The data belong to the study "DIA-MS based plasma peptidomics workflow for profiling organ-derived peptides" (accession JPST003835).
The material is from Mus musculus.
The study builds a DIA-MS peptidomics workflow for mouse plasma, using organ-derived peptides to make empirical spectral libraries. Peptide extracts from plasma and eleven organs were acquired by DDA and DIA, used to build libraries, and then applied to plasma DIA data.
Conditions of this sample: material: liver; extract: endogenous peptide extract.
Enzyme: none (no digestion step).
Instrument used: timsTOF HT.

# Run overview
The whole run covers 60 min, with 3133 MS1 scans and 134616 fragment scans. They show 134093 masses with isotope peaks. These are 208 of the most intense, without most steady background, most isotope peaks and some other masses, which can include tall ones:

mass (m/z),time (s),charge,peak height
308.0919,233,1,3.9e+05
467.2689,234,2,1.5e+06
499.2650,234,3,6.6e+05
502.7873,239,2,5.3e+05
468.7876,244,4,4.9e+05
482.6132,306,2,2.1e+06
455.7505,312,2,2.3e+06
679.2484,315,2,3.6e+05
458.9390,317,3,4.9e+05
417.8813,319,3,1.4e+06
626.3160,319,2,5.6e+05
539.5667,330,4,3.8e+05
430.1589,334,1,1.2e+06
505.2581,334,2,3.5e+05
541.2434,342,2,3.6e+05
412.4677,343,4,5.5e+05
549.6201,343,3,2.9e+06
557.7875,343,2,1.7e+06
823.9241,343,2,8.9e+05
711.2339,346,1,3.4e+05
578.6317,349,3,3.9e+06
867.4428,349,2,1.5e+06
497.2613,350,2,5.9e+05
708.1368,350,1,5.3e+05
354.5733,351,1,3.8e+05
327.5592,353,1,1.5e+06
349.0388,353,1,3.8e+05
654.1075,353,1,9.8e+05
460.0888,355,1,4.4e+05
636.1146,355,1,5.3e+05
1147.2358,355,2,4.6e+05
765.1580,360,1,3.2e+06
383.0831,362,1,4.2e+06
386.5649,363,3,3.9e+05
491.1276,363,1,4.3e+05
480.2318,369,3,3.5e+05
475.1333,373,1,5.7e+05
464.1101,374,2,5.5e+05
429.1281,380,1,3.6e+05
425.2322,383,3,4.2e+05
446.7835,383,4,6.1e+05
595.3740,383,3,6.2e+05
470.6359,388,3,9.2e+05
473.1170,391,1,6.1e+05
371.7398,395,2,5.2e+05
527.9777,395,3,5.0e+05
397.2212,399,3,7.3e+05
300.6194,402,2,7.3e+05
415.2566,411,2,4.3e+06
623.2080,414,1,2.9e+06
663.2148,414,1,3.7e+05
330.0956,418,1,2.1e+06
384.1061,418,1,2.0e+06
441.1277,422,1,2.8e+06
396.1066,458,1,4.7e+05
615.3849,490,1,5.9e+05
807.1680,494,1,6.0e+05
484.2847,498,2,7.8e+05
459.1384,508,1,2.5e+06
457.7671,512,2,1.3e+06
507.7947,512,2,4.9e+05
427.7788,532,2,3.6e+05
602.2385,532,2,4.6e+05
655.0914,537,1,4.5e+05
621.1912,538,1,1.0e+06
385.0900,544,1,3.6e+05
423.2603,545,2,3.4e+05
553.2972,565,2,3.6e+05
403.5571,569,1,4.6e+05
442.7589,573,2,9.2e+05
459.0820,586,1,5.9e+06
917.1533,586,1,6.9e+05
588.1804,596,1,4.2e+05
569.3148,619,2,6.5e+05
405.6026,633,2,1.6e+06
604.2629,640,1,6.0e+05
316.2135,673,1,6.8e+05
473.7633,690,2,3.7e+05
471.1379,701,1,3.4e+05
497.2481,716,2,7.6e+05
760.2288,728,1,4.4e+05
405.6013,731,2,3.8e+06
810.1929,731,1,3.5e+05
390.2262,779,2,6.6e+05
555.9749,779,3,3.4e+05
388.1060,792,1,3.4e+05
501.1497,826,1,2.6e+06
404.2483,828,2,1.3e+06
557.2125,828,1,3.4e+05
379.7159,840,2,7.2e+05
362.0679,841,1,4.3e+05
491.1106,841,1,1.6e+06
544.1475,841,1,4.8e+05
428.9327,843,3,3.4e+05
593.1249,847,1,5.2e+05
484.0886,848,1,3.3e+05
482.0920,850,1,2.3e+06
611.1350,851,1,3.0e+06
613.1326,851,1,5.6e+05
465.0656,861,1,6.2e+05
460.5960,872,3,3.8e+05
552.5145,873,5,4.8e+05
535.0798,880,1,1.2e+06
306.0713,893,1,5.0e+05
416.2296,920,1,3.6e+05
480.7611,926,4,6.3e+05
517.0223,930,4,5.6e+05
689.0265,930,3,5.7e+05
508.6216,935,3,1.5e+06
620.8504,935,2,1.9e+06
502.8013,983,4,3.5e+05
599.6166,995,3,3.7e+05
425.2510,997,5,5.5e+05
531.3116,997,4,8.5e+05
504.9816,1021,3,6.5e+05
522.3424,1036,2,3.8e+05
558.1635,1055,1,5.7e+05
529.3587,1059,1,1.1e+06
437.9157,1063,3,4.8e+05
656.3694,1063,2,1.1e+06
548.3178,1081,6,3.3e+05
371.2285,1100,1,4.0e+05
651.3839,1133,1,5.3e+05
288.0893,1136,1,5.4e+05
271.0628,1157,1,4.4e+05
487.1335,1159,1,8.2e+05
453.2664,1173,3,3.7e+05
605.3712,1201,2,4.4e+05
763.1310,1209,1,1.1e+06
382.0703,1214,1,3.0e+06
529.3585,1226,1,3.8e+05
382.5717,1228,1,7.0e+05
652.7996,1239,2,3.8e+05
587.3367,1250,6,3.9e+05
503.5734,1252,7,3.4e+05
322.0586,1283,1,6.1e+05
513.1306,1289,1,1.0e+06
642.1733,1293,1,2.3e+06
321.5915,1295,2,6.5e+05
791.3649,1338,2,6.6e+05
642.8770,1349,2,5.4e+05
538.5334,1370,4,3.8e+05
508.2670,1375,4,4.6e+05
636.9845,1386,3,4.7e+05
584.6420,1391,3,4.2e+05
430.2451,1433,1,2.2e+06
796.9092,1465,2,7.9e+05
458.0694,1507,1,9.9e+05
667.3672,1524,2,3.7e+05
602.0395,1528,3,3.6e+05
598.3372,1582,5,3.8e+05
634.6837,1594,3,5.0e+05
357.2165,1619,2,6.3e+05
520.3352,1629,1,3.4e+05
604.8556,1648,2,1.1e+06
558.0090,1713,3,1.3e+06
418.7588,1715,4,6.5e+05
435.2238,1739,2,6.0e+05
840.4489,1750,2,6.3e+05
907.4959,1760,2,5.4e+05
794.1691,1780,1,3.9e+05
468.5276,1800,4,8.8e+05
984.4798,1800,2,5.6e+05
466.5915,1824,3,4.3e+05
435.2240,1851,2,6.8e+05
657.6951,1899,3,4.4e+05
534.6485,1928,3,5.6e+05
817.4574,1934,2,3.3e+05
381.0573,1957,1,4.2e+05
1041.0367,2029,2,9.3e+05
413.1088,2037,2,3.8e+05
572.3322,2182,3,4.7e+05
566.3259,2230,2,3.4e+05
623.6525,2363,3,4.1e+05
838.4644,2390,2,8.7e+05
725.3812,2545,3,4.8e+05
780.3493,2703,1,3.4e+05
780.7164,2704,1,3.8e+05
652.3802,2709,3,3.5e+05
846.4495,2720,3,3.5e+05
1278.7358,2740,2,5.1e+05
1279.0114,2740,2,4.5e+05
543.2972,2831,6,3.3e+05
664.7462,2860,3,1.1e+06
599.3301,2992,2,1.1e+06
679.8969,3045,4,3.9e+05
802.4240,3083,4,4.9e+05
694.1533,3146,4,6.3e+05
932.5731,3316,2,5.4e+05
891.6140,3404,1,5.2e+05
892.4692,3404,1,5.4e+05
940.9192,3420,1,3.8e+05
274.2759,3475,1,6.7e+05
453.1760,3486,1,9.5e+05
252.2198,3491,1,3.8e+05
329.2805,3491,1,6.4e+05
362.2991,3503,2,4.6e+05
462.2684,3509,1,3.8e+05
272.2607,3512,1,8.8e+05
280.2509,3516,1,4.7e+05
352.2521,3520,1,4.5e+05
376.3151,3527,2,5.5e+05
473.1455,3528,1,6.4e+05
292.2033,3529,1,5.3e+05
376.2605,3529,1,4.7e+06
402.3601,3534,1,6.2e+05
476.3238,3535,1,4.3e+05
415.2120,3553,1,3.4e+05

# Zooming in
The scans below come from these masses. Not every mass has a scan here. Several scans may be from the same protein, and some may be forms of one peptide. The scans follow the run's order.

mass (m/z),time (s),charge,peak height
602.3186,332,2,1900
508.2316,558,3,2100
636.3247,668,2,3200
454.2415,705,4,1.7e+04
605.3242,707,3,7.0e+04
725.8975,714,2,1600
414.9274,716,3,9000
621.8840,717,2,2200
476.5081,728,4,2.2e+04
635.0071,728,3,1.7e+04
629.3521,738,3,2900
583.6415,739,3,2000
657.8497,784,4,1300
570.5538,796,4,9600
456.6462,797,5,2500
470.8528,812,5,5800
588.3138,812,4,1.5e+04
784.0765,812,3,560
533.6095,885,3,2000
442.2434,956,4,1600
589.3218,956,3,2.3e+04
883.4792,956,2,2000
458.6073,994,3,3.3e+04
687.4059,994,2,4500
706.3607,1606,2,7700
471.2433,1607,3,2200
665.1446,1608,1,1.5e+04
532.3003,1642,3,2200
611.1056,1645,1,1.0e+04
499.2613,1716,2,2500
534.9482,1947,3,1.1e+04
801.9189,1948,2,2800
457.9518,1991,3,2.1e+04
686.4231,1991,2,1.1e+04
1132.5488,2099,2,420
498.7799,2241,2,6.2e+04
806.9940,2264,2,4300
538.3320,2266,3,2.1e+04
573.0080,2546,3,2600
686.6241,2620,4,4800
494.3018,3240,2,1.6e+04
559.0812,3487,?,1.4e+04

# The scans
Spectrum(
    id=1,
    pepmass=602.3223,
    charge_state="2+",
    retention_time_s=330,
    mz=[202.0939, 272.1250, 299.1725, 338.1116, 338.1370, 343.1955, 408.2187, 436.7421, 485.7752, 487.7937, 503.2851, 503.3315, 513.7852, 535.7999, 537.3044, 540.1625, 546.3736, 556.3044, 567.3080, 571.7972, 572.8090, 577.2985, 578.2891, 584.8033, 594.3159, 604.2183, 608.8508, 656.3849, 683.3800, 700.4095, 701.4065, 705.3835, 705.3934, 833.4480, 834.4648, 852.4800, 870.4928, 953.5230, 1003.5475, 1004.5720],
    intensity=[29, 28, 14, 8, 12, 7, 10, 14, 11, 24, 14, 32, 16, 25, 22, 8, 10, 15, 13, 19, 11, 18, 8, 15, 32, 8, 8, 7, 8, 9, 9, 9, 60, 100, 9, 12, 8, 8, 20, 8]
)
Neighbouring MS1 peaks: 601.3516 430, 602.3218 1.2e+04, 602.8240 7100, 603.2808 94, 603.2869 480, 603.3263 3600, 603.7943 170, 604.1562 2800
Leading candidate: AEAVQKSRTVD (confidence 0.99)
Explained peaks: 833.4480: y7+, 705.3934: y6+, 272.1250: b3+, 535.7999: b10++, 1003.5475: y9+, 577.2985: y5+, 299.1725: int. AVQ, 852.4800: b8-H2O+, 408.2187: y7-H2O++, 870.4928: b8+, 953.5230: b9-H2O+

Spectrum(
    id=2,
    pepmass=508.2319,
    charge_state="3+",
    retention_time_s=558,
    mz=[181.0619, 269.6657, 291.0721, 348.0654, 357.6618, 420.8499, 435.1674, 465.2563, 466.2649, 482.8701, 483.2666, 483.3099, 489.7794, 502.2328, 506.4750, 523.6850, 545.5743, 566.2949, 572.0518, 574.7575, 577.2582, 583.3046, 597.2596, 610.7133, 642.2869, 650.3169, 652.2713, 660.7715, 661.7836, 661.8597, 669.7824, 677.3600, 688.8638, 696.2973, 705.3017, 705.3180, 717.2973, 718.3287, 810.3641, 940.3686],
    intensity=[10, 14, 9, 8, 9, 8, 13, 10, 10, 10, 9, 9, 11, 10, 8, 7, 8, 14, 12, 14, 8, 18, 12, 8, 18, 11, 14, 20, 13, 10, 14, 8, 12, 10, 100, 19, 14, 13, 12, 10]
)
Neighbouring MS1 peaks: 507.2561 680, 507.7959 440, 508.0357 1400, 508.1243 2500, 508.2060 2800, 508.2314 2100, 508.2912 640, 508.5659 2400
Leading candidate: ISEHVEDAGVHSGDA (confidence 0.90)
Explained peaks: 705.3017: y14++, 642.2869: y7+, 566.2949: b5+, 661.7836: y13++, 597.2596: y12++, 810.3641: b7+, 502.2328: p-H2O+++, 696.2973: y14-H2O++

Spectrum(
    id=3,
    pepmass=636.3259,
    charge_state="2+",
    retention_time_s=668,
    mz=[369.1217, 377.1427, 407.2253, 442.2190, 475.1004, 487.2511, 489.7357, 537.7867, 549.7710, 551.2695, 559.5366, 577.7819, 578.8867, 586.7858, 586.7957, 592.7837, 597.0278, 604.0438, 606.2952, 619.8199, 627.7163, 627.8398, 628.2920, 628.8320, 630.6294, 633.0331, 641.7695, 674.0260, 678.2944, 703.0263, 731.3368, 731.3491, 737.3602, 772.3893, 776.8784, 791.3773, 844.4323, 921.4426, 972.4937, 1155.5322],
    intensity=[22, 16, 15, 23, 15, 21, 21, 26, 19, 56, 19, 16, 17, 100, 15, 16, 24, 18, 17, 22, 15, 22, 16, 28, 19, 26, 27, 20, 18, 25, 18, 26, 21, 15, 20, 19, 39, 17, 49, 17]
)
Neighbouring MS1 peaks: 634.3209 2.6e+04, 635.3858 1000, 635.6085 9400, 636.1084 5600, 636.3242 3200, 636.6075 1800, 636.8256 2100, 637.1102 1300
Leading candidate: VAEQLHNEGFK (confidence 0.99)
Explained peaks: 586.7858: y10++, 551.2695: y9++, 972.4937: y8+, 844.4323: y7+, 731.3491: y6+, 489.7357: b9++, 921.4426: b8+, 577.7819: y10-H2O++

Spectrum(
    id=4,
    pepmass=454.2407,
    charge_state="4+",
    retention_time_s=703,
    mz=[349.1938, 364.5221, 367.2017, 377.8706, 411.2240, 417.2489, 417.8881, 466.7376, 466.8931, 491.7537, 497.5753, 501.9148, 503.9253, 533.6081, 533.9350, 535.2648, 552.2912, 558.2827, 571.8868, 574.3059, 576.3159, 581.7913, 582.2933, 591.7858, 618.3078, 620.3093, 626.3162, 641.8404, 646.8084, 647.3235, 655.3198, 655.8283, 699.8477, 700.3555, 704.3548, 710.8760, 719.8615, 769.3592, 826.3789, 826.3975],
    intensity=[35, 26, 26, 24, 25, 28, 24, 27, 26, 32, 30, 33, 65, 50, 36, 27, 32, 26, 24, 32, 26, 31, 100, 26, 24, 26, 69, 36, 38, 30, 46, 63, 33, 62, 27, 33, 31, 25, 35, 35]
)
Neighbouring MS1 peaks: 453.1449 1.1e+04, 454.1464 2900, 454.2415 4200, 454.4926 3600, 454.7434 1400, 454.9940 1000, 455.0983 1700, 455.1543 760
Leading candidate: SKSLFHYRQYSAGKAA (confidence 0.90)
Explained peaks: 626.3162: y11++, 655.8283: b10++, 533.6081: y14+++, 699.8477: y12++, 574.3059: b9++, 647.3235: b10-NH3++, 417.2489: y5+, 535.2648: int. RQYS, 466.8931: y12+++, 576.3159: y15+++

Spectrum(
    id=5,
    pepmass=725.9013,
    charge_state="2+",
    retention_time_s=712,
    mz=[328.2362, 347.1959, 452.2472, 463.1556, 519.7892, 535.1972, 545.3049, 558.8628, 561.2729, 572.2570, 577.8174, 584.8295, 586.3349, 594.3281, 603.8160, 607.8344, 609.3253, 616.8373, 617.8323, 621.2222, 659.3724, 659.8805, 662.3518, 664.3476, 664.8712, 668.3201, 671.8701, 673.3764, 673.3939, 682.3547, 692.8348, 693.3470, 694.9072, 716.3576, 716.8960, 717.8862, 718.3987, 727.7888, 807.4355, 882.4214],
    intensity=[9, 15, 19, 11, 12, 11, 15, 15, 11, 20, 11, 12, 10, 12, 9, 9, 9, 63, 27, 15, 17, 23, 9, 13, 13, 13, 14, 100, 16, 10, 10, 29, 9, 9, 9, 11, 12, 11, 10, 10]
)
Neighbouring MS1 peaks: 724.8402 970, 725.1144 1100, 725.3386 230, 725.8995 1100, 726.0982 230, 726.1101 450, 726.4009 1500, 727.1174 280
Leading candidate: KAKEIGFSDKQIS (confidence 0.90)
Explained peaks: 673.3764: b12++, 616.8373: b11++, 347.1959: y3+, 664.8712: b12-NH3++, 328.2362: b3+, 607.8344: b11-H2O++, 716.8960: p-H2O++

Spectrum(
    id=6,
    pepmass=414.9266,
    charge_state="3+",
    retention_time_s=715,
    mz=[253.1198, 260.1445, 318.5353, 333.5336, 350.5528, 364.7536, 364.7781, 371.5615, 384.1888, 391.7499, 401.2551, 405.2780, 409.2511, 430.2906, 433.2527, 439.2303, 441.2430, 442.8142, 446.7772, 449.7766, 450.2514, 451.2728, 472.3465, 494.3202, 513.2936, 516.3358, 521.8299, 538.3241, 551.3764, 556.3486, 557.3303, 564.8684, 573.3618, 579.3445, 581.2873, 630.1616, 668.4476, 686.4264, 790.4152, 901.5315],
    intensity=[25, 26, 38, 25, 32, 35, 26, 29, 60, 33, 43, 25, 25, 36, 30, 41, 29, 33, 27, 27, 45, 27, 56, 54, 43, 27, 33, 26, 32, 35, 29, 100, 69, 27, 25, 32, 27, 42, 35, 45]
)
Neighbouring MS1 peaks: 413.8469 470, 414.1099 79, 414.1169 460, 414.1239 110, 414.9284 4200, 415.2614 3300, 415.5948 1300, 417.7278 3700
Leading candidate: PNTAMKKKVLL (confidence 0.99)
Explained peaks: 573.3618: y10++, 384.1888: b4+, 472.3465: y4+, 450.2514: b8++, 430.2906: y7++, 516.3358: y9++, 364.7781: y6++, 409.2511: p-NH3+++

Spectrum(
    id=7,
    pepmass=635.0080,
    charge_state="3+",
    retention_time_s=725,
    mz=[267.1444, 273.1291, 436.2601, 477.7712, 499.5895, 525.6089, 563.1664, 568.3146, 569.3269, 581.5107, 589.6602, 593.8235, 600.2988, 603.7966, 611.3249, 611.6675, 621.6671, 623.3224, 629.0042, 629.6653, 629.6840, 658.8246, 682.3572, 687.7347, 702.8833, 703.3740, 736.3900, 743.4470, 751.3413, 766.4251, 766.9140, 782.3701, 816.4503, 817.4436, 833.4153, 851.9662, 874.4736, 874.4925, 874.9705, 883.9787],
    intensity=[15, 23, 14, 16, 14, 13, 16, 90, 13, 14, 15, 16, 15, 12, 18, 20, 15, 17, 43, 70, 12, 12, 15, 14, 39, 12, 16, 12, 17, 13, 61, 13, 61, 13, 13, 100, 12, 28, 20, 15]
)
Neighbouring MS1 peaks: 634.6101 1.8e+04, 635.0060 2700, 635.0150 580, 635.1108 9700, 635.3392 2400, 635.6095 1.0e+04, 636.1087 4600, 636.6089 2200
Leading candidate: AEAVQKSRTVDSKSLFH (confidence 0.90)
Explained peaks: 851.9662: y15++, 568.3146: y15+++, 766.9140: y13++, 816.4503: y14++, 629.0042: p-H2O+++, 702.8833: y12++, 874.9705: b16++ M+1, 611.3249: y16+++, 833.4153: y7+, 874.4736: b16++

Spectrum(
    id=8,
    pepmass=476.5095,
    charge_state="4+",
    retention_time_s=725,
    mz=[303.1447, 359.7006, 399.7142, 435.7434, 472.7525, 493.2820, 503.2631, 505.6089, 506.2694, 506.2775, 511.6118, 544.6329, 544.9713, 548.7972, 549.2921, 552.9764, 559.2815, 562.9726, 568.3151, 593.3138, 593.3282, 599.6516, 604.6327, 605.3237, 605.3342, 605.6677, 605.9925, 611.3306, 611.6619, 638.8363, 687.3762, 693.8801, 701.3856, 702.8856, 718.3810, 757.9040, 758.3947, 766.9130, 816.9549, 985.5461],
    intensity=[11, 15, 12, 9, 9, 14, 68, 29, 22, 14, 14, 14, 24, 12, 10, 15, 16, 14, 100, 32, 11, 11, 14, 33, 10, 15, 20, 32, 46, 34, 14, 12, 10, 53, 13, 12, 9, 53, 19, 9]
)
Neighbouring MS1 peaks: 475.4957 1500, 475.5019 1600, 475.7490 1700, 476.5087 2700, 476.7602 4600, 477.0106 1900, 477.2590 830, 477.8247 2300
Same neutral mass as scan 7, at another charge and at about the same time. Shared peaks include scan 7's y12++, y13++, y15+++ and y16+++.
Leading candidate: AEAVQKSRTVDSKSLFH (confidence 0.99)
Explained peaks: 568.3151: y15+++, 503.2631: y4+, 766.9130: y13++, 702.8856: y12++, 611.6619: y16+++ M+1, 638.8363: y11++, 593.3138: b11++, 611.3306: y16+++, 544.9713: y14+++ M+1, 359.7006: y6++, 544.6329: y14+++, 511.6118: y13+++, 718.3810: y6+, 757.9040: y13-H2O++, 693.8801: y12-H2O++, 303.1447: y2+, 758.3947: y13-NH3++, 435.7434: b8++

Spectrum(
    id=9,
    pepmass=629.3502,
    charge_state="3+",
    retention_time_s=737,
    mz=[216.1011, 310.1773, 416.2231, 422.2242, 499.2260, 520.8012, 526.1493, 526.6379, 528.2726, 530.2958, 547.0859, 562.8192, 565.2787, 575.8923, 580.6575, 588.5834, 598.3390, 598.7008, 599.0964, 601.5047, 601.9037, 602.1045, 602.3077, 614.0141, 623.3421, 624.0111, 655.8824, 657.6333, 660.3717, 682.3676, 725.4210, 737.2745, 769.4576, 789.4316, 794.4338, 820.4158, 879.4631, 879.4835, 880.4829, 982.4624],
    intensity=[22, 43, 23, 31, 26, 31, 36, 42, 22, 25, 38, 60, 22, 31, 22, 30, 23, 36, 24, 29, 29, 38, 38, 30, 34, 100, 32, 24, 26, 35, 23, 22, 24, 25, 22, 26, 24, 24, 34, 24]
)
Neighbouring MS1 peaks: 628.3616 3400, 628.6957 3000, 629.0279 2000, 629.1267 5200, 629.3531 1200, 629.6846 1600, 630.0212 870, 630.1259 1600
Leading candidate: KSSQFLAPKAMKKMYK (confidence 0.90)
Explained peaks: 562.8192: y9++, 310.1773: y2+, 623.3421: p-H2O+++, 520.8012: b10-H2O++, 879.4835: y15++, 598.3390: y10++

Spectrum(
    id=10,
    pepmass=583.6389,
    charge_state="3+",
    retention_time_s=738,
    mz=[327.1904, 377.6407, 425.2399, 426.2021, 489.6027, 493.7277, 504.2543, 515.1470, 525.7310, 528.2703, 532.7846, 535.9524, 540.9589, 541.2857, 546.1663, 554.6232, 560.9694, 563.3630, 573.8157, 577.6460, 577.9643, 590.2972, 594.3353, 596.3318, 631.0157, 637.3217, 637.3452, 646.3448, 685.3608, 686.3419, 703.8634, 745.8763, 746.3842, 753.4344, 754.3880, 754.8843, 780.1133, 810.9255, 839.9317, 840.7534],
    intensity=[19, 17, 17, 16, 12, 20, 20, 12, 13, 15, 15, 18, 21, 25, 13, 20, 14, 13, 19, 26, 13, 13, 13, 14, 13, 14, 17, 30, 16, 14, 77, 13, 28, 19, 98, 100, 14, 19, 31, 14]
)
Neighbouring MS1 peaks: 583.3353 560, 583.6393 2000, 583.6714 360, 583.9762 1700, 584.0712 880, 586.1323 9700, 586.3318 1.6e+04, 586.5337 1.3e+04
Leading candidate: AGLTDQVSHHARLKTD (confidence 0.90)
Explained peaks: 754.8843: y13++ M+1, 754.3880: y13++, 703.8634: y12++, 646.3448: y11++, 577.6460: p-H2O+++, 810.9255: y14++, 573.8157: y10-NH3++, 637.3452: y11-H2O++, 685.3608: b7+, 532.7846: y9++, 637.3217: b12++, 577.9643: p-NH3+++, 745.8763: y13-NH3++

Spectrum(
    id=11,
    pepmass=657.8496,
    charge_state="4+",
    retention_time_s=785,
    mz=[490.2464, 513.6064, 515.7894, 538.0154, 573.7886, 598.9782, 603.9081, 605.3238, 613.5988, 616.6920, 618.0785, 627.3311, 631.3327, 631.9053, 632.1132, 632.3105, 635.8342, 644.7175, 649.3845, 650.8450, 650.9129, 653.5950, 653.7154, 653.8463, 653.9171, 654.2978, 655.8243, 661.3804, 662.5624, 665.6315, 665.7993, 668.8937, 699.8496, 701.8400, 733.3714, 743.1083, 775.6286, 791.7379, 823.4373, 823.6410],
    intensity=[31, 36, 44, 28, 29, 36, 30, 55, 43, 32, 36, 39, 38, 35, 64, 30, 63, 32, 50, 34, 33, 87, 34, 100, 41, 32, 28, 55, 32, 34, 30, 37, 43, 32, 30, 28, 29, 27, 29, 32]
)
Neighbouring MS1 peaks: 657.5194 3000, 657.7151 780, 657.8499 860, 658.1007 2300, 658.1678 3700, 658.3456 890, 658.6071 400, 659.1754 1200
Leading candidate: QKSRTVDSKSLFHYRQYSAGKAA (confidence 0.60); or something unlisted (confidence 0.40)
Explained peaks: 653.8463: p-NH3++++ M+1, 653.5950: p-NH3++++, 605.3238: y16+++, 515.7894: b9++, 699.8496: y12++, 823.4373: b21+++

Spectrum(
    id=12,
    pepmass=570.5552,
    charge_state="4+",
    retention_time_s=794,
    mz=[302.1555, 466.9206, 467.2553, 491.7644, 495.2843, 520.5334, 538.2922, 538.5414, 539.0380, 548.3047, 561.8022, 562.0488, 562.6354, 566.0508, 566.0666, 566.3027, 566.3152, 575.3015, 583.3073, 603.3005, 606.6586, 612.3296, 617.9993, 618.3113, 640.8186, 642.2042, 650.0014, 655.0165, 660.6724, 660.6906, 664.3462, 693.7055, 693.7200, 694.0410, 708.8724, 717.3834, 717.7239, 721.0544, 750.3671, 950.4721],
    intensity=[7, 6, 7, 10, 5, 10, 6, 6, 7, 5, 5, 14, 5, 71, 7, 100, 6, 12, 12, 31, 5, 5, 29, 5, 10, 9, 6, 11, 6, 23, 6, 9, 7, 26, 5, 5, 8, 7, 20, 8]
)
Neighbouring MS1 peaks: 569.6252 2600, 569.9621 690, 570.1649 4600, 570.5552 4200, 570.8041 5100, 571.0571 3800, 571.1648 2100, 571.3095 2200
Leading candidate: EAVQKSRTVDSKSLFHYRQ (confidence 0.99)
Explained peaks: 566.3027: p-NH3++++, 566.0508: p-H2O++++, 603.3005: y4+, 617.9993: y15+++, 660.6906: y16+++, 750.3671: y5+, 575.3015: y14+++, 583.3073: y9++, 640.8186: y10++, 491.7644: b9-NH3++, 520.5334: y17++++, 693.7055: y17+++, 717.7239: y18+++ M+1, 950.4721: y7+, 302.1555: y4++, 538.2922: b5-H2O+, 717.3834: y18+++, 708.8724: b13++

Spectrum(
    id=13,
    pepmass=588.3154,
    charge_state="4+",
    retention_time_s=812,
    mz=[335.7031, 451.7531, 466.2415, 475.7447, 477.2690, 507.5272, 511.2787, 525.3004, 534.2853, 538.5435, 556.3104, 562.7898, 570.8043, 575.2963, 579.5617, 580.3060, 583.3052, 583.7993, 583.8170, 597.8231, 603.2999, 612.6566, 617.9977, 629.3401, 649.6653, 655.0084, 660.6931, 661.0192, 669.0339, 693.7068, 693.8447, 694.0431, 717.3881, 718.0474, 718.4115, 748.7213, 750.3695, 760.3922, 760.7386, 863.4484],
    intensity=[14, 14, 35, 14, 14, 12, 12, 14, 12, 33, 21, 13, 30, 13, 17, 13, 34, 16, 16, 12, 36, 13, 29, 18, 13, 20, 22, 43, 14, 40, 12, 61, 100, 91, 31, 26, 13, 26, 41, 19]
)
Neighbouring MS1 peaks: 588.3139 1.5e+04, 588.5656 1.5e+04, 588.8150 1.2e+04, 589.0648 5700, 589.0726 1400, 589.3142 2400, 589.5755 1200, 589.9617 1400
Relative to scan 12, this peptide measures about 71.04 Da heavier. Shared peaks include scan 12's y4+, y5+, y9++, y14+++, y15+++, y16+++, y17+++ and y18+++.
Leading candidate: AEAVQKSRTVDSKSLFHYRQ (confidence 0.99)
Explained peaks: 717.3881: y18+++, 694.0431: y17+++ M+1, 693.7068: y17+++, 603.2999: y4+, 466.2415: y3+, 583.3052: y9++, 617.9977: y15+++, 760.3922: y19+++, 660.6931: y16+++, 863.4484: y6+, 583.8170: p-H2O++++, 477.2690: b9-H2O++, 475.7447: y7++, 575.2963: y14+++, 750.3695: y5+, 534.2853: b15+++

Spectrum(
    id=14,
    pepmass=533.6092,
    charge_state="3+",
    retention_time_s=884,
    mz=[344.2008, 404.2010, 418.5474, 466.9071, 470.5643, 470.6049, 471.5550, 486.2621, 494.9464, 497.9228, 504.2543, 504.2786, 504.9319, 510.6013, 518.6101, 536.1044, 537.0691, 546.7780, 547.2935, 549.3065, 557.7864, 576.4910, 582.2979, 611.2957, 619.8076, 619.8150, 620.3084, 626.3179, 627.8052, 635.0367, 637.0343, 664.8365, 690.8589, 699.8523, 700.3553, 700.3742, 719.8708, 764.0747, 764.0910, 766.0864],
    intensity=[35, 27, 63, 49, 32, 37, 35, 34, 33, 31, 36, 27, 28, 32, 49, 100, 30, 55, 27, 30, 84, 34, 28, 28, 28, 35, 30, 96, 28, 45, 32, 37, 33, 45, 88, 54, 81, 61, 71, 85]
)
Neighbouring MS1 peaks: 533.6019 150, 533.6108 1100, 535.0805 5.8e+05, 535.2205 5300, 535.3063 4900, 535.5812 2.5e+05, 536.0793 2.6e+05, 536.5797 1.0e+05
Leading candidate: SLFHYRQYSAGKAA (confidence 0.90)
Explained peaks: 626.3179: y11++, 557.7864: y10++, 719.8708: b12++, 466.9071: y12+++, 699.8523: y12++, 486.2621: y6-H2O+, 611.2957: int. YRQY, 504.2786: y6+

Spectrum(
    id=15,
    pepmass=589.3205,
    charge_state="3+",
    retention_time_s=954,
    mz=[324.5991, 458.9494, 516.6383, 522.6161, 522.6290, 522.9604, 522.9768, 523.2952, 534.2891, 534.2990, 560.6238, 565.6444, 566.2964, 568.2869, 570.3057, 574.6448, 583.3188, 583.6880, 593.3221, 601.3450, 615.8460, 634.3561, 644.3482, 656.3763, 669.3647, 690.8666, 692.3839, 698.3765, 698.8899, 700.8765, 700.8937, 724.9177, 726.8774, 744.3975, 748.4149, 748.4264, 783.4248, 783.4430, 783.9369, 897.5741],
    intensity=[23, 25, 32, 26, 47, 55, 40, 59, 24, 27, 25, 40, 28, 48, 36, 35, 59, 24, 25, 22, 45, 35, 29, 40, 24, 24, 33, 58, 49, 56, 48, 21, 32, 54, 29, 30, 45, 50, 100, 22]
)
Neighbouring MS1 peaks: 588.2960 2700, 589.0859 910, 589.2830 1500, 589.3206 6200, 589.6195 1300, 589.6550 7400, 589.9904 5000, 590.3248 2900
Compared with scan 7, this peptide measures about 137.06 Da lighter. Moved by the same mass, divided by the ion's charge: that scan's y12++ to 634.3561 (y11++ here), y13++ to 698.3765 (y12++ here), y15++ to 783.4430 (y14++ here), y15+++ to 522.6290 (y14+++ here), y16+++ to 565.6444 (y15+++ here).
Leading candidate: AEAVQKSRTVDSKSLF (confidence 0.90)
Explained peaks: 523.2952: y14+++ M+2, 583.3188: p-H2O+++, 698.3765: y12++, 700.8765: b13++, 522.9604: y14+++ M+1, 744.3975: b14++, 783.4430: y14++, 522.6290: y14+++, 565.6444: y15+++, 570.3057: y10++, 634.3561: y11++, 593.3221: b11++

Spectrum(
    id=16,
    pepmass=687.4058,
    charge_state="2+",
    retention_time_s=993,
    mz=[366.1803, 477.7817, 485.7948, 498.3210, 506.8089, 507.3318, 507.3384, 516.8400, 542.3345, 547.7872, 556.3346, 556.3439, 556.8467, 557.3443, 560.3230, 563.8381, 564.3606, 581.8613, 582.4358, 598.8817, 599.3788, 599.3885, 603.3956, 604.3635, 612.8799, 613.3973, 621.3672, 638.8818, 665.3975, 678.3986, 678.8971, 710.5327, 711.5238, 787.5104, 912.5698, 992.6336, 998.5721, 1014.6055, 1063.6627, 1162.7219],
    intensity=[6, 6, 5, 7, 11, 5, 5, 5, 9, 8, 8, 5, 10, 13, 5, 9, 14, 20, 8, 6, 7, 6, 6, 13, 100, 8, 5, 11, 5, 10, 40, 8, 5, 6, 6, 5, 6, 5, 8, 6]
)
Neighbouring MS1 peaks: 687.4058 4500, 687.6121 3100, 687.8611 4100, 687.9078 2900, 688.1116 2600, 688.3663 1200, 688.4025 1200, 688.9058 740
Against scan 6, the neutral mass is about 131.04 Da heavier. Shifted by that mass, divided by the ion's charge: scan 6's y4+ to 603.3956 (y5+ here), y9++ to 581.8613 (y10++ here), y10++ to 638.8818 (y11++ here).
Leading candidate: PNTAMKKKVLLM (confidence 0.99)
Explained peaks: 612.8799: b11++, 678.8971: p-NH3++, 581.8613: y10++, 604.3635: b11-NH3++, 638.8818: y11++, 678.3986: p-H2O++, 556.3346: b10++, 1162.7219: y10+, 998.5721: b9+, 366.1803: b4-H2O+, 603.3956: y5+

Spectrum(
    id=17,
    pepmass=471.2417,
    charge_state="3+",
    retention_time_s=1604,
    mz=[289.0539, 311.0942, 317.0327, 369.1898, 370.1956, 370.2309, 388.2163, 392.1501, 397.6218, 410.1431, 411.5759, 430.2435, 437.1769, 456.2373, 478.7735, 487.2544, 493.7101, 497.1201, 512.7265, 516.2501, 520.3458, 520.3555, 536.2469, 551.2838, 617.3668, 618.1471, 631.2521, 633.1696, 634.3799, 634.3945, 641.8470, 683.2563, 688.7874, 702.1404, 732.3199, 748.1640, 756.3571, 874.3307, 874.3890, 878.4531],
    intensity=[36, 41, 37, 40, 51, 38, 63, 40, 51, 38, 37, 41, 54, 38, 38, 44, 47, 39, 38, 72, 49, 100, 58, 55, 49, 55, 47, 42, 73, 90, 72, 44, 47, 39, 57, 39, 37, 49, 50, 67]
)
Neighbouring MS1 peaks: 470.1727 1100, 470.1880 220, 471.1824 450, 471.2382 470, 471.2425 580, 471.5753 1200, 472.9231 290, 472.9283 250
Leading candidate: EKFEDENFILK (confidence 0.90)
Explained peaks: 634.3945: y5+, 516.2501: b4-H2O+, 641.8470: y10++, 878.4531: y7+, 617.3668: y5-NH3+, 520.3458: y4+

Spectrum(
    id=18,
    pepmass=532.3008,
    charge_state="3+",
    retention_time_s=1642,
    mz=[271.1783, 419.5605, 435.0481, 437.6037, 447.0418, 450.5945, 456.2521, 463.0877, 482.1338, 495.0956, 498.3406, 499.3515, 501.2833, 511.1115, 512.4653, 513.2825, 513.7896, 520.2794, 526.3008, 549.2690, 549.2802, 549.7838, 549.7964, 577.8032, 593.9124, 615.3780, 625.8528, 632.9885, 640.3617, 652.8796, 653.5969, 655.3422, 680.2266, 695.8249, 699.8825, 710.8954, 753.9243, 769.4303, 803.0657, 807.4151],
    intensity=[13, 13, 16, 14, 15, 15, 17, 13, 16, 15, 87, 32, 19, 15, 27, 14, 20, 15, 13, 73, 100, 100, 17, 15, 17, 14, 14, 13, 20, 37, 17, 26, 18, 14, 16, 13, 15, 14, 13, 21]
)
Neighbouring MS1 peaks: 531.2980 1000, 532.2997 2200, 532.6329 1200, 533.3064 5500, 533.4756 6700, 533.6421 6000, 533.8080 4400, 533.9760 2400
Leading candidate: SWPRLRDADPILR (confidence 0.90)
Explained peaks: 549.2802: b9++, 549.7838: b9++ M+1, 498.3406: y4+, 652.8796: y11-NH3++, 640.3617: b5+, 456.2521: b7++, 710.8954: b12++, 526.3008: p-H2O+++, 271.1783: y2-NH3+

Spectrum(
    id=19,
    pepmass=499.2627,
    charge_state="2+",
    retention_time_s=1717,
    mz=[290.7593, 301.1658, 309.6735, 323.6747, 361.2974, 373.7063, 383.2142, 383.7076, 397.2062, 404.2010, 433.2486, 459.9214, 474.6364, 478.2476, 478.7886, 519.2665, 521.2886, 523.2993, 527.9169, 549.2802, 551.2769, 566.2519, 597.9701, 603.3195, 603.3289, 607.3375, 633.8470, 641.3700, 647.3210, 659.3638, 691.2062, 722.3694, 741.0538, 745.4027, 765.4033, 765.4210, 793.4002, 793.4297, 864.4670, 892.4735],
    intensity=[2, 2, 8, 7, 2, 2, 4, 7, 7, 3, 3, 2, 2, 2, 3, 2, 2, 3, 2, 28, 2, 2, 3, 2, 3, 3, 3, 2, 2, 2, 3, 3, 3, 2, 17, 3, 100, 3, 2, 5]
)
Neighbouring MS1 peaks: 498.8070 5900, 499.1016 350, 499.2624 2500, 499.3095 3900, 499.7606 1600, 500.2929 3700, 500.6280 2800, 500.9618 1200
Leading candidate: ASRSFPFVS (confidence 0.75); or something unlisted (confidence 0.25)
Explained peaks: 793.4002: b7+, 549.2802: b5+, 323.6747: b6++, 397.2062: b7++, 892.4735: b8+, 478.2476: int. SRSF, 521.2886: a5+

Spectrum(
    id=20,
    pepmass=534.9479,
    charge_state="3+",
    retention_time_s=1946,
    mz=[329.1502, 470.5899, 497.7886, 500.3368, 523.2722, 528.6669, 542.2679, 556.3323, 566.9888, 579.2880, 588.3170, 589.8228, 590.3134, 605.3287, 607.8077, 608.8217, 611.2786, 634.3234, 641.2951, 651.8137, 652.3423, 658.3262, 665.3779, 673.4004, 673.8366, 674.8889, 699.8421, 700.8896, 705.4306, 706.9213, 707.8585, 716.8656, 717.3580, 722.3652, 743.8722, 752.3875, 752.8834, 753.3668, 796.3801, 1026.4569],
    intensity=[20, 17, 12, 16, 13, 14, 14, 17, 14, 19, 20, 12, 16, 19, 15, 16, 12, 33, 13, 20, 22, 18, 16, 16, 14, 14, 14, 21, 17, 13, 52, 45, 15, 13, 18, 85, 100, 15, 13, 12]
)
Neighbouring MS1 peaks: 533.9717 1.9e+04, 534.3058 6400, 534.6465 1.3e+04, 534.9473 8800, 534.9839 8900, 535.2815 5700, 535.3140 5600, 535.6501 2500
Leading candidate: VAEQLHNEGFKLFA (confidence 0.90)
Explained peaks: 752.8834: y13++ M+1, 752.3875: y13++, 707.8585: y12-H2O++, 716.8656: y12++, 652.3423: y11++, 588.3170: y10++, 743.8722: y13-NH3++, 665.3779: y6-NH3+

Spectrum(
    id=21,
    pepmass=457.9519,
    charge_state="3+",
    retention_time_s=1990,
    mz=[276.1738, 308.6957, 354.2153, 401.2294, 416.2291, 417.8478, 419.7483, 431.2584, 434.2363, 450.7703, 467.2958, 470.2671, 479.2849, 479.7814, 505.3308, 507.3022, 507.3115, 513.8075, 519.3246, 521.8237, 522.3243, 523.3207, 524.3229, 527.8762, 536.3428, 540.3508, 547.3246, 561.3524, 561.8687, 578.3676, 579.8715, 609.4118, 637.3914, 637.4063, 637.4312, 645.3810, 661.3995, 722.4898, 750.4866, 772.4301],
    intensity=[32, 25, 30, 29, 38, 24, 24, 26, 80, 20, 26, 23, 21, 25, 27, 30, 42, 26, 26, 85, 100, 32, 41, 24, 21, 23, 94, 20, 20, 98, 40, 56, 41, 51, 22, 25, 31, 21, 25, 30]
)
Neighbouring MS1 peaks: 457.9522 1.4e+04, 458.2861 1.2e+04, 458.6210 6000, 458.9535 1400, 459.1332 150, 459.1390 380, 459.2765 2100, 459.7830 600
Leading candidate: TGFKIPQKGILIG (confidence 0.90)
Explained peaks: 547.3246: b5+, 434.2363: b4+, 637.4063: int. PQKGIL, 524.3229: int. PQKGI, 416.2291: b4-H2O+, 354.2153: int. PQK, 772.4301: b7+, 467.2958: int. KIPQ, 470.2671: b9-H2O++, 479.2849: b9++, 450.7703: b8++

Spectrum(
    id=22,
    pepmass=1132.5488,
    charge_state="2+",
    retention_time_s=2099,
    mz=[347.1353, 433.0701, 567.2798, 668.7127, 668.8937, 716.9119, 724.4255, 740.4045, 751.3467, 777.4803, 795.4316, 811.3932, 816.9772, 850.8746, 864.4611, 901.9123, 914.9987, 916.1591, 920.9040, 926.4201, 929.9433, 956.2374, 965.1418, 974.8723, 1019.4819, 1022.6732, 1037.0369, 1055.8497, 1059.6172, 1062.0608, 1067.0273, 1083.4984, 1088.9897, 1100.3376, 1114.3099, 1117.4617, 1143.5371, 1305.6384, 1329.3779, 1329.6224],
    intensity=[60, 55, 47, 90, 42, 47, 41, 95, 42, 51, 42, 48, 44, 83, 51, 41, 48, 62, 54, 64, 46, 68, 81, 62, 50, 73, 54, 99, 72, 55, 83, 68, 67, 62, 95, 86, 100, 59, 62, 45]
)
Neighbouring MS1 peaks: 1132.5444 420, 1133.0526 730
Leading candidate: ANNVPATPVAWPSQEGQNPSLS (confidence 0.60); or something unlisted (confidence 0.40)
Explained peaks: 1143.5371: y11+, 1305.6384: b13+, 864.4611: b9+, 567.2798: b6+, 1329.6224: y12+

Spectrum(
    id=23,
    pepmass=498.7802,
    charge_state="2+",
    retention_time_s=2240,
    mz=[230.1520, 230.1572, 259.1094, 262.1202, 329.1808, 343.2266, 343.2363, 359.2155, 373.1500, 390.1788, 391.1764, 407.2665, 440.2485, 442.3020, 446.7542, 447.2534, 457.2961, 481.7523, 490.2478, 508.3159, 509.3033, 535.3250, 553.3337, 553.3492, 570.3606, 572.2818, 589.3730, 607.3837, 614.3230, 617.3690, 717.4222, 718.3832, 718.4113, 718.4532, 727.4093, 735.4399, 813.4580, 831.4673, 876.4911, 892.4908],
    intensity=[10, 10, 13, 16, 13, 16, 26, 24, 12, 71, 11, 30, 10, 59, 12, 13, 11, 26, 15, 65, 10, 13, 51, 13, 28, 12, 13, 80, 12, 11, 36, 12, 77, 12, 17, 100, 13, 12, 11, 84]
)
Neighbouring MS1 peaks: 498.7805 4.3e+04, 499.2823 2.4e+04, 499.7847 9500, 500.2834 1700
Leading candidate: NFQVTKLF (confidence 0.99)
Explained peaks: 735.4399: y6+, 607.3837: y5+, 718.4113: y6-NH3+, 390.1788: b3+, 508.3159: y4+, 442.3020: int. VTKL, 717.4222: y6-H2O+, 407.2665: y3+, 343.2363: int. TKL, 359.2155: y6-H2O++, 262.1202: b2+, 589.3730: y5-H2O+, 813.4580: b7-H2O+, 329.1808: int. QVT, 572.2818: b5-H2O+, 718.3832: b6+, 373.1500: b3-NH3+, 831.4673: b7+, 230.1520: int. TK

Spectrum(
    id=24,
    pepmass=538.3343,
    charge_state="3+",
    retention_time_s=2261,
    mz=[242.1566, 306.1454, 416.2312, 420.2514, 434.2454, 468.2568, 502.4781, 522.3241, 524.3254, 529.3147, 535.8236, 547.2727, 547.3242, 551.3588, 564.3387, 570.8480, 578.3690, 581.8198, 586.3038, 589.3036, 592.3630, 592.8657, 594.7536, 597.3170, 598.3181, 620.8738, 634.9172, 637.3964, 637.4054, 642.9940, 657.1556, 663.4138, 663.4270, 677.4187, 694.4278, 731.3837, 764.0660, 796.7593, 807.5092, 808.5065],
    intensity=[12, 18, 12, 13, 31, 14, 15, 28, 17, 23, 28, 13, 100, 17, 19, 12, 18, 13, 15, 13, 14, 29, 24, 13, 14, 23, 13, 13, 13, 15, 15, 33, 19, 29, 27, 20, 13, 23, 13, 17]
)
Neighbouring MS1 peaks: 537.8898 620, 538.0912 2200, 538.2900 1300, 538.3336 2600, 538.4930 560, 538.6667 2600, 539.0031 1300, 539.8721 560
Leading candidate: TGFKIPQKGILIGIQ (confidence 0.90)
Explained peaks: 547.3242: b5+, 434.2454: b4+, 677.4187: b13++, 535.8236: b10++, 529.3147: b5-H2O+, 306.1454: b3+, 592.3630: b11++, 637.4054: int. PQKGIL, 416.2312: b4-H2O+

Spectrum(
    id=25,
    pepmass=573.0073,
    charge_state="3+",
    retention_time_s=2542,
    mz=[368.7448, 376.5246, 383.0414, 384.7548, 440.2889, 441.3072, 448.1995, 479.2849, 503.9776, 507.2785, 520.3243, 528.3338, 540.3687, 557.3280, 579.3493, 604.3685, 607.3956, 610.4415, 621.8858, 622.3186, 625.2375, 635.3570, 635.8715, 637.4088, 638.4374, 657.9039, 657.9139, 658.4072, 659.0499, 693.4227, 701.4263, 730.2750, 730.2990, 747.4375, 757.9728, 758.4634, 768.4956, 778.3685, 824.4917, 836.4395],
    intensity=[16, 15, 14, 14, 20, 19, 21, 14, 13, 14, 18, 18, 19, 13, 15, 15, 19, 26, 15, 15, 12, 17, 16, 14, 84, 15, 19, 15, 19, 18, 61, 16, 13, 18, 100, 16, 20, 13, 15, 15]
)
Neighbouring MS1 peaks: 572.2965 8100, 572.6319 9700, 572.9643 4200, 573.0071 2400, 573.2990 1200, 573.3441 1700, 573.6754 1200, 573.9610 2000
Leading candidate: AMLSTGFKIPQKGILI (confidence 0.90)
Explained peaks: 757.9728: y14++, 701.4263: y13++, 768.4956: y7+, 607.3956: y11++, 657.9139: y12++, 836.4395: b8+, 637.4088: int. PQKGIL, 384.7548: y7++

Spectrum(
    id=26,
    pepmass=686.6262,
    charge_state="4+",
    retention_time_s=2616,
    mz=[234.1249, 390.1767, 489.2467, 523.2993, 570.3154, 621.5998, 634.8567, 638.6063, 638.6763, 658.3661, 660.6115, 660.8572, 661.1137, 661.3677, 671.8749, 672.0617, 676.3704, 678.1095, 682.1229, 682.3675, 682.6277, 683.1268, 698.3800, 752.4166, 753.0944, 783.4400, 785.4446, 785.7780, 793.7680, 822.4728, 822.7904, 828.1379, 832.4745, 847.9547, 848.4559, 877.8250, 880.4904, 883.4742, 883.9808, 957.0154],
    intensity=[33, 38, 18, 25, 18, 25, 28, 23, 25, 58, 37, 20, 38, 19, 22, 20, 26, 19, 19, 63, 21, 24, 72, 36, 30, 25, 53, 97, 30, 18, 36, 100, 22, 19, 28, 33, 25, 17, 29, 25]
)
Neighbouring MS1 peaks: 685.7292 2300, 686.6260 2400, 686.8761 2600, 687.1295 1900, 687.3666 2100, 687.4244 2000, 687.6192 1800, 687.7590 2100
Against scan 15, this peptide measures about 977.54 Da heavier. The peaks in common include that scan's y10++, y12++ and y14++.
Leading candidate: NFQVTKLFAEAVQKSRTVDSKSLF (confidence 0.90)
Explained peaks: 828.1379: y22+++, 785.7780: y21+++ M+1, 698.3800: y12++, 682.3675: p-NH3++++, 785.4446: y21+++, 390.1767: b3+, 752.4166: y20+++, 234.1249: a2+, 883.9808: y16++ M+1, 848.4559: y15++ M+1, 957.0154: y17++, 783.4400: y14++, 682.1229: p-H2O++++, 847.9547: y15++, 489.2467: b4+, 570.3154: y10++, 883.4742: y16++

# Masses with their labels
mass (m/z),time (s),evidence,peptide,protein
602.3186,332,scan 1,AEAVQKSRTVD,Cps1
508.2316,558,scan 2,ISEHVEDAGVHSGDA,Cps1
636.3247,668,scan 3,VAEQLHNEGFK,Cps1
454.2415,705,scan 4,SKSLFHYRQYSAGKAA,Cps1
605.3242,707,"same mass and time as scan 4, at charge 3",SKSLFHYRQYSAGKAA,Cps1
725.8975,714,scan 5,KAKEIGFSDKQIS,Cps1
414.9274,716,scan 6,PNTAMKKKVLL,Rraga
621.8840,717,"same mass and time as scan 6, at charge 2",PNTAMKKKVLL,Rraga
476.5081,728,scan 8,AEAVQKSRTVDSKSLFH,Cps1
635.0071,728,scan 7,AEAVQKSRTVDSKSLFH,Cps1
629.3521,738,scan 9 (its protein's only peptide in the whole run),KSSQFLAPKAMKKMYK,Stard10 (rests on one peptide)
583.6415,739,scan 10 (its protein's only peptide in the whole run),AGLTDQVSHHARLKTD,Atl2 (rests on one peptide)
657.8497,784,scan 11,QKSRTVDSKSLFHYRQYSAGKAA (uncertain),"Cps1, if the peptide is right"
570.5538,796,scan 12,EAVQKSRTVDSKSLFHYRQ,Cps1
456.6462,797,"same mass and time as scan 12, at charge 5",EAVQKSRTVDSKSLFHYRQ,Cps1
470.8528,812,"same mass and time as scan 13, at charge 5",AEAVQKSRTVDSKSLFHYRQ,Cps1
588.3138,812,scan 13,AEAVQKSRTVDSKSLFHYRQ,Cps1
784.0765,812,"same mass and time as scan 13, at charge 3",AEAVQKSRTVDSKSLFHYRQ,Cps1
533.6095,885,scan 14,SLFHYRQYSAGKAA,Cps1
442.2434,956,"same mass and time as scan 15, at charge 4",AEAVQKSRTVDSKSLF,Cps1
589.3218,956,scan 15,AEAVQKSRTVDSKSLF,Cps1
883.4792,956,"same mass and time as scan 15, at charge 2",AEAVQKSRTVDSKSLF,Cps1
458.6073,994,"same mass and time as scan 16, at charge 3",PNTAMKKKVLLM,Rraga
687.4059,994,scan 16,PNTAMKKKVLLM,Rraga
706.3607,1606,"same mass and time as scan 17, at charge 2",EKFEDENFILK,Ppia
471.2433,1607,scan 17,EKFEDENFILK,Ppia
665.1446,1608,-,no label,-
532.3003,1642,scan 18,SWPRLRDADPILR,Cps1
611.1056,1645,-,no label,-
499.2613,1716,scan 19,ASRSFPFVS (uncertain),"Cps1, if the peptide is right"
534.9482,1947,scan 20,VAEQLHNEGFKLFA,Cps1
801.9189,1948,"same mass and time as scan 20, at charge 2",VAEQLHNEGFKLFA,Cps1
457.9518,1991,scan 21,TGFKIPQKGILIG,Cps1
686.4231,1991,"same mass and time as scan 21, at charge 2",TGFKIPQKGILIG,Cps1
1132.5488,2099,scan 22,ANNVPATPVAWPSQEGQNPSLS (uncertain),"Cps1, if the peptide is right"
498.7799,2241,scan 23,NFQVTKLF,Cps1
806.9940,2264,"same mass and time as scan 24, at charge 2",TGFKIPQKGILIGIQ,Cps1
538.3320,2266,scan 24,TGFKIPQKGILIGIQ,Cps1
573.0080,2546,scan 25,AMLSTGFKIPQKGILI,Cps1
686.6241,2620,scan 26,NFQVTKLFAEAVQKSRTVDSKSLF,Cps1
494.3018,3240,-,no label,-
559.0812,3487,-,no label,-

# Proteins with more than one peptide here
- Scans 1, 2, 3, 4, 5, 7, 8, 12, 13, 14, 15, 18, 20, 21, 23, 24, 25 and 26: 17 peptides of Carbamoyl-phosphate synthase [ammonia], mitochondrial (Cps1, Q8C196). These scans cover residues 906-918, 1192-1206, 1314-1326, 1349-1367, 1377-1390 and 1466-1500 of its 1500 residues. Scans 11, 19 and 22 may belong here too.
- Scans 6 and 16: 2 peptides of Ras-related GTP-binding protein A (Rraga, Q80X95). These scans cover residues 2-13 of its 313 residues.